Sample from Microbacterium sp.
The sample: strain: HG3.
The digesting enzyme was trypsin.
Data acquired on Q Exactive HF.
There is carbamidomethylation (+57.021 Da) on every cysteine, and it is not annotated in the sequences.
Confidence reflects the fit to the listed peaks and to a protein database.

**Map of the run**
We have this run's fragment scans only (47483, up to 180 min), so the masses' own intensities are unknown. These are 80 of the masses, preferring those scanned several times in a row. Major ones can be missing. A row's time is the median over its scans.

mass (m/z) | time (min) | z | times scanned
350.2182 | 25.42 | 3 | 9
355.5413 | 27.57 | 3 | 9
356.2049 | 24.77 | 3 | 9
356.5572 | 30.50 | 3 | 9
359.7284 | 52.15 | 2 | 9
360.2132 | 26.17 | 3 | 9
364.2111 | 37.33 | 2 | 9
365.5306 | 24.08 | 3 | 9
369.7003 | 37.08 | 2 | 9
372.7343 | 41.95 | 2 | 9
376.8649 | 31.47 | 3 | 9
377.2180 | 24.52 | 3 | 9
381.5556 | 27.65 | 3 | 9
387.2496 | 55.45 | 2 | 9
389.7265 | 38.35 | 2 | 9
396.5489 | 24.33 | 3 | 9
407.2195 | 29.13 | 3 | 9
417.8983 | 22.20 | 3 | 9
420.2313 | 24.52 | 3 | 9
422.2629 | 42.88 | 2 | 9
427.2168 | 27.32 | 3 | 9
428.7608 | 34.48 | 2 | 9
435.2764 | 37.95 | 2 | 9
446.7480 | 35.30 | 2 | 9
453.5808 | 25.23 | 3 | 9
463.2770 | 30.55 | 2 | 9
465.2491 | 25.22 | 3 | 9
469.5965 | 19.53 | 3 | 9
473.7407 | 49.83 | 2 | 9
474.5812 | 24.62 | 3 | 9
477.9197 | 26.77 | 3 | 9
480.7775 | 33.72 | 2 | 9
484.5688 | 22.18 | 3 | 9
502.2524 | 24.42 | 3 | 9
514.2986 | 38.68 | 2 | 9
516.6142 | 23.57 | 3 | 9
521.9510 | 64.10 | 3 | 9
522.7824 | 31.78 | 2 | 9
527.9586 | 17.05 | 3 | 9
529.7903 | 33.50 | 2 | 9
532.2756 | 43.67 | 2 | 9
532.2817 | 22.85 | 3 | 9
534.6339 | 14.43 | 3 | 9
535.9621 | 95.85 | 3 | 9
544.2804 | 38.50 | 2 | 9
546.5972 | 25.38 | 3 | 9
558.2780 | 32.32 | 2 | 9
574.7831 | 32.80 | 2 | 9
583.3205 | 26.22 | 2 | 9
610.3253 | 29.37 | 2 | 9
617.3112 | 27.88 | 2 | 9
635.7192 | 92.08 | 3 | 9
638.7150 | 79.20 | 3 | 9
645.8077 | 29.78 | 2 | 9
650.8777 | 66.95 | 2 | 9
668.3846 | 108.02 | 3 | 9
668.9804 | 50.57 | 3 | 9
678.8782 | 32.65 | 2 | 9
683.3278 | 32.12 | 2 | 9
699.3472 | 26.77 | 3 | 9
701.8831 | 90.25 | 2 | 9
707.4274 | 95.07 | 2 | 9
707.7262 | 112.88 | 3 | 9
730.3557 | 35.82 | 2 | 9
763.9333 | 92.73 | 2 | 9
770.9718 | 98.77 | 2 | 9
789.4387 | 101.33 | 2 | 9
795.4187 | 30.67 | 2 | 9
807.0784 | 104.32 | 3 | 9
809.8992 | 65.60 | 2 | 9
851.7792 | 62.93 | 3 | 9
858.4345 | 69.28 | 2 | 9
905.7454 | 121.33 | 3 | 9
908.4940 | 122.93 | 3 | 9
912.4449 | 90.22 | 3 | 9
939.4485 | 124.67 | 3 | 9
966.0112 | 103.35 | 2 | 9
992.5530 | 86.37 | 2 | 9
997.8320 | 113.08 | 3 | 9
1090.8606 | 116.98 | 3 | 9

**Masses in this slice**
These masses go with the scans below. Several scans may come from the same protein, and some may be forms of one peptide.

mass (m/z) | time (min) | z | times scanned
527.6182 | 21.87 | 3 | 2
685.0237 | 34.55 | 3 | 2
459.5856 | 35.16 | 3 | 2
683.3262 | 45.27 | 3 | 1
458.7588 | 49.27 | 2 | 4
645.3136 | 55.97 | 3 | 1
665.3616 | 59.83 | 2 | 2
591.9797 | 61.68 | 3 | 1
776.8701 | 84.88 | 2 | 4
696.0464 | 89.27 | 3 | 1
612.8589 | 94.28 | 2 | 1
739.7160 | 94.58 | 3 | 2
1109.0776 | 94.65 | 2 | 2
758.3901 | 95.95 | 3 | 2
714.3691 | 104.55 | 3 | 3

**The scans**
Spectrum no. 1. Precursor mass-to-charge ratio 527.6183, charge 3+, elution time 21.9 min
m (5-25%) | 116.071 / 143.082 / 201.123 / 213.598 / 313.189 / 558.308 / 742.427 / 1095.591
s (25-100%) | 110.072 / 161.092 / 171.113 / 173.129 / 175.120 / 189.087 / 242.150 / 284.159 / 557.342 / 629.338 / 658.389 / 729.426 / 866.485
First choice: TSLSPTGAHATPTAIR
Assignment confidence: probable
Marked peaks: 110.072: immonium H, 161.092: a2, 173.129: int SL-CO, 175.120: y1, 189.087: b2, 201.123: int SL, 284.159: b3-H2O, 557.342: y5, 658.389: y6, 729.426: y7, 866.485: y8, 1095.591: y11
Further peaks fit a co-eluting peptide: LGAAIAATNPR, 2+, precursor 527.80. Ions: 171.113: b2, 242.150: b3, 313.189: b4, 629.338: y6, 742.427: y7

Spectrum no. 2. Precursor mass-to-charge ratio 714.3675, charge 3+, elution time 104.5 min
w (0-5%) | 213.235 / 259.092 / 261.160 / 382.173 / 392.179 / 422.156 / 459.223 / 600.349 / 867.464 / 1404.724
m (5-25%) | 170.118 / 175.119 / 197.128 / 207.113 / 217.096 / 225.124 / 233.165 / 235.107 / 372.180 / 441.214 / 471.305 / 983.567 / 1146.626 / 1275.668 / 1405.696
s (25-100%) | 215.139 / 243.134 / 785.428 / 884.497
First choice: EIFSFLEEYVVGQEPAKR
Assignment confidence: confident
Marked peaks: 175.119: y1, 207.113: int FS-CO, 215.139: a2, 217.096: int FS-H2O, 225.124: b2-H2O, 233.165: int IF-CO, 235.107: int FS, 243.134: b2, 259.092: int EE, 261.160: int IF, 372.180: int LEE, 422.156: int EEY, 459.223: b4-H2O, 471.305: y4, 600.349: y5, 785.428: y7, 867.464: y8-NH3, 884.497: y8, 983.567: y9, 1146.626: y10, 1275.668: y11, 1404.724: y12

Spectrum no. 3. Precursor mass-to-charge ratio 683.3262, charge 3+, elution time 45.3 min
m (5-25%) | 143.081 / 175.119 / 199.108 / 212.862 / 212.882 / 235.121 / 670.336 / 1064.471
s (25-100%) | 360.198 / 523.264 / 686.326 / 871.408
First choice: AATYGVKEEDLGQYYANR
Assignment confidence: probable
Marked peaks: 143.081: b2, 175.119: y1, 360.198: y3, 523.264: y4, 686.326: y5, 871.408: y7

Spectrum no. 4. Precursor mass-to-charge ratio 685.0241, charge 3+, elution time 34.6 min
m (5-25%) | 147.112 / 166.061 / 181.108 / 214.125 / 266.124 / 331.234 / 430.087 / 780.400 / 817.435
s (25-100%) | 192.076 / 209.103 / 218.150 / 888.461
First choice: AHGTLQTAEQKAEEVEIAK
Assignment confidence: probable
Marked peaks: 147.112: y1, 181.108: a2, 209.103: b2, 218.150: y2, 266.124: b3, 331.234: y3, 780.400: b8, 817.435: y7, 888.461: y8

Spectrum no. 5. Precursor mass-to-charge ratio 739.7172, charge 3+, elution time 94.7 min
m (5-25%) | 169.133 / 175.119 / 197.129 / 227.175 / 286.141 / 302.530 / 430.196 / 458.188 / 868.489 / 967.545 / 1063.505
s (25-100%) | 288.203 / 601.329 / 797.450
First choice: GDDGLVSAVTYTAVAPVPTDLR
Assignment confidence: probable
Marked peaks: 169.133: int PV-CO, 175.119: y1, 197.129: int PV, 286.141: int DGL, 288.203: y2, 458.188: b5, 601.329: y5, 797.450: y7, 868.489: y8

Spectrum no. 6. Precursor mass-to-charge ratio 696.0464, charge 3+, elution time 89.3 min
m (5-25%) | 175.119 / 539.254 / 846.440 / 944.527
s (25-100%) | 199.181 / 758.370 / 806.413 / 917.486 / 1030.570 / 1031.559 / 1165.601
First choice: TGAHATPLGHILAEMQVLAR
Assignment confidence: probable
Marked peaks: 175.119: y1, 539.254: b6, 806.413: b9, 846.440: y7, 917.486: y8, 1030.570: y9

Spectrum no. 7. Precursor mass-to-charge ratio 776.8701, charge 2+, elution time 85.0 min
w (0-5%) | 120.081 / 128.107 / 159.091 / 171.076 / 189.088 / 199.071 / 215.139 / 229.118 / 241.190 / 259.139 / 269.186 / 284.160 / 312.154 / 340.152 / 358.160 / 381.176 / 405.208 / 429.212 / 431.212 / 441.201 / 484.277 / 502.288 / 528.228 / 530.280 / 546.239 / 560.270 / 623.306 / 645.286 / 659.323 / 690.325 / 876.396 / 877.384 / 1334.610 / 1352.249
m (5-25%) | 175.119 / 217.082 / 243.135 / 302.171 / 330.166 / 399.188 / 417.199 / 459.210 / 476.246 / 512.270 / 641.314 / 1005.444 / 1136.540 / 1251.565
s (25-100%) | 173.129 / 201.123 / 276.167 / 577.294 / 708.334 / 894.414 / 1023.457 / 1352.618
First choice: SITDLEWMTAETR
Assignment confidence: confident
Marked peaks: 159.091: immonium W, 173.129: a2, 175.119: y1, 189.088: int TD-CO, 199.071: int TD-H2O, 201.123: b2, 215.139: int IT, 217.082: int TD, 229.118: int DL, 243.135: int LE, 259.139: y2-NH3, 276.167: y2, 284.160: b3-H2O, 302.171: b3, 312.154: int ITD-H2O, 330.166: int ITD, 340.152: int DLE-H2O, 358.160: int DLE, 399.188: b4-H2O, 405.208: y3, 417.199: b4, 429.212: int LEW, 459.210: int TDLE, 476.246: y4, 502.288: a5, 512.270: b5-H2O, 530.280: b5, 560.270: y5-NH3, 577.294: y5, 641.314: b6-H2O, 659.323: b6, 690.325: y6-H2O, 708.334: y6, 876.396: y7-H2O, 877.384: y7-NH3, 894.414: y7, 1005.444: y8-H2O, 1023.457: y8, 1136.540: y9, 1251.565: y10, 1334.610: y11-H2O, 1352.618: y11

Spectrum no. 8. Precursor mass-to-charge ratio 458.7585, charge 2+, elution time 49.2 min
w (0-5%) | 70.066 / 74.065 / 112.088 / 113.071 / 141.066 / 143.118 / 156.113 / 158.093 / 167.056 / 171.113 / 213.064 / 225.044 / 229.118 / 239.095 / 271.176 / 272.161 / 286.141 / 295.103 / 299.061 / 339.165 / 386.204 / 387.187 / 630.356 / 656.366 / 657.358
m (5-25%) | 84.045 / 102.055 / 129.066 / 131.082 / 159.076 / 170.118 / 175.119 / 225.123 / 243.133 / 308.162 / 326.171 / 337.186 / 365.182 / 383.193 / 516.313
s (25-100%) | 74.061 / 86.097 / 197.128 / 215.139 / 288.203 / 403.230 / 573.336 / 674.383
First choice: EITGLDLR
Assignment confidence: confident
Marked peaks: 74.061: immonium T, 84.045: immonium E-H2O, 86.097: immonium L/I, 102.055: a1, 112.088: immonium R-NH3, 131.082: int TG-CO, 141.066: int TG-H2O, 143.118: int GL-CO, 158.093: y1-NH3, 159.076: int TG, 171.113: int GL, 175.119: y1, 215.139: a2, 225.123: b2-H2O, 229.118: int LD, 243.133: b2, 271.176: y2-NH3, 272.161: int ITG, 286.141: int GLD, 288.203: y2, 326.171: b3-H2O, 383.193: b4-H2O, 386.204: y3-NH3, 387.187: int TGLD, 403.230: y3, 516.313: y4, 573.336: y5, 656.366: y6-H2O, 657.358: y6-NH3, 674.383: y6

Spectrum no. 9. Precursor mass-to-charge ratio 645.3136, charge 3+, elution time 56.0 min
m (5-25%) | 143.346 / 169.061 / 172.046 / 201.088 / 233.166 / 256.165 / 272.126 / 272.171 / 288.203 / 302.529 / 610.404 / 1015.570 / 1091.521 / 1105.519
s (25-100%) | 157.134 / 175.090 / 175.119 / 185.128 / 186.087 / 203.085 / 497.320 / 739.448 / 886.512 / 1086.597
First choice: MAESSADGVAEFELPKPR
Assignment confidence: confident
Marked peaks: 175.090: a2, 175.119: y1, 201.088: int AE, 203.085: b2, 272.126: int DGV, 272.171: y2, 497.320: y4, 610.404: y5, 739.448: y6, 886.512: y7, 1086.597: y9

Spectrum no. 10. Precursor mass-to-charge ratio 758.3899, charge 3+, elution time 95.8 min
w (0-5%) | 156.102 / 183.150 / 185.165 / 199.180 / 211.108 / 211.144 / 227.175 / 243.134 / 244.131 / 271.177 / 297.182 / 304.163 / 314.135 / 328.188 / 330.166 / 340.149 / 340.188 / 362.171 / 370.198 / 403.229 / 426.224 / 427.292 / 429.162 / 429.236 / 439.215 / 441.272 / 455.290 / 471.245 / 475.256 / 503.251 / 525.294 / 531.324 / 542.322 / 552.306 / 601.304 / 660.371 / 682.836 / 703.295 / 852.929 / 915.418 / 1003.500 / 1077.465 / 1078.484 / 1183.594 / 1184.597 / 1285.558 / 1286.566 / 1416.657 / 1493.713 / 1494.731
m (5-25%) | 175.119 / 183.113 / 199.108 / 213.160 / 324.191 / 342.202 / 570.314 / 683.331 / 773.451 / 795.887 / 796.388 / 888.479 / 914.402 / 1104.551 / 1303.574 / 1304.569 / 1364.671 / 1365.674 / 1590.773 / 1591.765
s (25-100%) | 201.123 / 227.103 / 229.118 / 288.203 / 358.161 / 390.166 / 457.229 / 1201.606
First choice: DIEVLLPEYPTDDLEKDIR
Assignment confidence: confident
Marked peaks: 175.119: y1, 183.150: int LP-CO, 185.165: int VL-CO, 199.108: int PT, 199.180: int LL-CO, 201.123: a2, 211.108: b2-H2O, 211.144: int LP, 213.160: int VL, 227.103: int PE, 227.175: int LL, 229.118: b2, 243.134: int IE, 244.131: int KD, 271.177: y2-NH3, 288.203: y2, 314.135: int PTD, 324.191: int IEV-H2O, 330.166: a3, 340.149: b3-H2O, 340.188: int LPE, 342.202: int IEV, 358.161: b3, 362.171: int YPT, 390.166: int PEY, 403.229: y3, 429.162: int PTDD, 429.236: a4, 439.215: b4-H2O, 455.290: int IEVL, 457.229: b4, 503.251: int LPEY, 531.324: y4, 542.322: a5, 552.306: b5-H2O, 570.314: b5, 601.304: y10++, 660.371: y5, 682.836: y11++, 703.295: int PEYPTD, 773.451: y6, 795.887: y13++, 796.388: y13++ isotope, 888.479: y7, 1003.500: y8, 1104.551: y9, 1183.594: y10-H2O, 1184.597: y10-H2O isotope, 1201.606: y10, 1364.671: y11, 1365.674: y11 isotope, 1493.713: y12, 1590.773: y13, 1591.765: y13 isotope

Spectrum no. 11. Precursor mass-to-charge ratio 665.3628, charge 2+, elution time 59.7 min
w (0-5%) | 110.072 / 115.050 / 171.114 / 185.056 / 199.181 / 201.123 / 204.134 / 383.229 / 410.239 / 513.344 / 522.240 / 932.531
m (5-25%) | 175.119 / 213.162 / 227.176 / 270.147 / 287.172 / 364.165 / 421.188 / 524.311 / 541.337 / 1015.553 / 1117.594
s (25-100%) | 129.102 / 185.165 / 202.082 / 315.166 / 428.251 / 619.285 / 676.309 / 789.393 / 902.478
First choice: SNILLIGPTGCGK
Assignment confidence: likely
Not ruled out: SNILLLGPTGCGK, unlikely
Marked peaks (best match): 129.102: y1-H2O, 171.114: int IG, 185.056: b2-NH3, 199.181: int IL-CO, 202.082: b2, 204.134: y2, 227.176: int IL, 287.172: a3, 315.166: b3, 364.165: y3, 410.239: b4-H2O, 421.188: y4, 428.251: b4, 513.344: a5, 522.240: y5, 524.311: b5-NH3, 541.337: b5, 619.285: y6, 676.309: y7, 789.393: y8, 902.478: y9, 1015.553: y10

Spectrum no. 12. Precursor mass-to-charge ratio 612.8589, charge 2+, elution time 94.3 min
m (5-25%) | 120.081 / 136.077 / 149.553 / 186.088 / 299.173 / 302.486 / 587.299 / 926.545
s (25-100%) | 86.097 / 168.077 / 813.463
First choice: QGLILIEWPR
Assignment confidence: probable
Marked peaks: 86.097: immonium L/I, 168.077: b2-H2O, 186.088: b2, 299.173: b3, 587.299: y4, 813.463: y6, 926.545: y7

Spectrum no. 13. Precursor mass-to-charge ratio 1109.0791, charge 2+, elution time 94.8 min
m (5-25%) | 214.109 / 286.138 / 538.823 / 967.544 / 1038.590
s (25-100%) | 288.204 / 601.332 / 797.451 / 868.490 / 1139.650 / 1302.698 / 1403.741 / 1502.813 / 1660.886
Same neutral mass as scan 5, in a different charge state and at about the same time. Recurring here: scan 5's y2, y5, y7 and y8.
First choice: GDDGLVSAVTYTAVAPVPTDLR
Assignment confidence: confident
Marked peaks: 286.138: int DGL, 288.204: y2, 601.332: y5, 797.451: y7, 868.490: y8, 967.544: y9, 1038.590: y10, 1139.650: y11, 1302.698: y12, 1403.741: y13, 1502.813: y14, 1660.886: y16

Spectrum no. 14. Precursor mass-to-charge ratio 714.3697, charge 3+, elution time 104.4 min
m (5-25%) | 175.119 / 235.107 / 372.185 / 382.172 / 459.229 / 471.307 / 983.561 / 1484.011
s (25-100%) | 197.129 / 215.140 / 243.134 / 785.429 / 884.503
The same precursor as scan 2 and at about the same time. The peaks in common include that scan's b2, y1, y4, y7, y8 and y9.
First choice: EIFSFLEEYVVGQEPAKR
Assignment confidence: probable
Marked peaks: 175.119: y1, 215.140: a2, 235.107: int FS, 243.134: b2, 372.185: b3-H2O, 459.229: b4-H2O, 471.307: y4, 785.429: y7, 884.503: y8, 983.561: y9

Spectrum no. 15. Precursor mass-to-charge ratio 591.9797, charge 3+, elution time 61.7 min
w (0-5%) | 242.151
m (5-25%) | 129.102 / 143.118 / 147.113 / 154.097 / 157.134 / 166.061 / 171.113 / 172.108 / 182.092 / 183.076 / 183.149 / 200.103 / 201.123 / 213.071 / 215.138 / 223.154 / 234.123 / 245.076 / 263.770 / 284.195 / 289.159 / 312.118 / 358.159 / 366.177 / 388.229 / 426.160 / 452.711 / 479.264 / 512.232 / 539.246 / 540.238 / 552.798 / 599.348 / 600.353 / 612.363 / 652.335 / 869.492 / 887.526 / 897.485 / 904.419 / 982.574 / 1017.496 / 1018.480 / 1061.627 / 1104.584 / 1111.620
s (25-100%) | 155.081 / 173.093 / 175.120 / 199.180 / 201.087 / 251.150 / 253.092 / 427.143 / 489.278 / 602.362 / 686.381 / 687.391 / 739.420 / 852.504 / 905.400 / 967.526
First choice: QAEDLLHDIHITVNR
Assignment confidence: confident
Marked peaks: 172.108: a2, 173.093: int AE-CO, 175.120: y1, 182.092: b2-H2O, 183.076: b2-NH3, 200.103: b2, 201.087: int AE, 201.123: int TV, 215.138: int IT, 223.154: int LH-CO, 245.076: int ED, 251.150: int LH, 253.092: int HD, 289.159: y2, 312.118: b3-NH3, 358.159: int EDL, 366.177: int LHD, 388.229: y3, 426.160: b4-H2O, 427.143: b4-NH3, 452.711: b8-H2O++, 479.264: int DLLH, 489.278: y4, 539.246: b5-H2O, 552.798: y9++, 602.362: y5, 652.335: b6-H2O, 739.420: y6, 852.504: y7, 904.419: b8-H2O, 905.400: b8-NH3, 967.526: y8, 1017.496: b9-H2O, 1018.480: b9-NH3, 1104.584: y9

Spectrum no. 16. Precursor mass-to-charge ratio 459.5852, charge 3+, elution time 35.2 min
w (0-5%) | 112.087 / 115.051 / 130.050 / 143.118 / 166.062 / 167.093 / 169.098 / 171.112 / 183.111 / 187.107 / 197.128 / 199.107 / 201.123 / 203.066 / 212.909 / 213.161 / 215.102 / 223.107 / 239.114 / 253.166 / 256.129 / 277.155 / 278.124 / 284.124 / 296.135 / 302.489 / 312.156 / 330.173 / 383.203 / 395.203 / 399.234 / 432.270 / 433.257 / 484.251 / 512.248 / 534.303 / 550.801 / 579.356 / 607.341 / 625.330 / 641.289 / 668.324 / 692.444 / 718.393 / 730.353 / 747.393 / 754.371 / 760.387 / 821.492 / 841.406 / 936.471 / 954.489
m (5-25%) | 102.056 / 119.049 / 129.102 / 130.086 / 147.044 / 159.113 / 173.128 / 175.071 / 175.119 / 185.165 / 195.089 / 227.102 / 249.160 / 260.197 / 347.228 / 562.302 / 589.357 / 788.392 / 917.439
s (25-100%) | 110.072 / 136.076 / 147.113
First choice: YLREPEEISIK
Assignment confidence: confident
Marked peaks: 102.056: immonium E, 112.087: immonium R-NH3, 129.102: y1-H2O, 130.086: y1-NH3, 136.076: immonium Y, 147.113: y1, 173.128: int IS-CO, 183.111: int IS-H2O, 199.107: int EP-CO, 201.123: int IS, 227.102: int EP, 249.160: a2, 260.197: y2, 277.155: b2, 347.228: y3, 383.203: int REP, 399.234: int LRE, 433.257: b3, 512.248: int REPE, 534.303: a4, 550.801: y9++, 562.302: b4, 589.357: y5, 607.341: y10++, 718.393: y6, 788.392: b6, 917.439: b7

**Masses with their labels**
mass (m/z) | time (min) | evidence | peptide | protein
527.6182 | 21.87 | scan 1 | TSLSPTGAHATPTAIR | -
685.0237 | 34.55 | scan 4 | AHGTLQTAEQKAEEVEIAK | clpX
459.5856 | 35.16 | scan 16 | YLREPEEISIK | -
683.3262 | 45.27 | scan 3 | AATYGVKEEDLGQYYANR | -
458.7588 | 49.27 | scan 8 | EITGLDLR | -
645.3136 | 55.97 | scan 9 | MAESSADGVAEFELPKPR | clpX
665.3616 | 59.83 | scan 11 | SNILLIGPTGCGK (I or L uncertain) | clpX
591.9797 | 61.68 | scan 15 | QAEDLLHDIHITVNR | Serine hydroxymethyltransferase (A0ACD4B882)
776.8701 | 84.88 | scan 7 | SITDLEWMTAETR | -
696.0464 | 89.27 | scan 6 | TGAHATPLGHILAEMQVLAR | -
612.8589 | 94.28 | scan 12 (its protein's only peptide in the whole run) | QGLILIEWPR | Lipoprotein (A0AAJ5SEH1) (rests on one peptide)
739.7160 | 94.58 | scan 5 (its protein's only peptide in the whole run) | GDDGLVSAVTYTAVAPVPTDLR | YcnI family protein (A0AAD3ZZI1) (rests on one peptide)
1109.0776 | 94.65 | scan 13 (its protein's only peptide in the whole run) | GDDGLVSAVTYTAVAPVPTDLR | YcnI family protein (A0AAD3ZZI1) (rests on one peptide)
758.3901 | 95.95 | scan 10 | DIEVLLPEYPTDDLEKDIR | Iron-sulfur cluster-binding protein, RIESKE family (A0A4Y4B5T9)
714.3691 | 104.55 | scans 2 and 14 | EIFSFLEEYVVGQEPAKR | a variant or close relative of clpX

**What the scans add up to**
- Scans 2, 4, 9, 11 and 14: 4 peptides of ATP-dependent Clp protease ATP-binding subunit ClpX (clpX, A0ACD4B9Y7, Microbacterium maritypicum) or of its close relatives.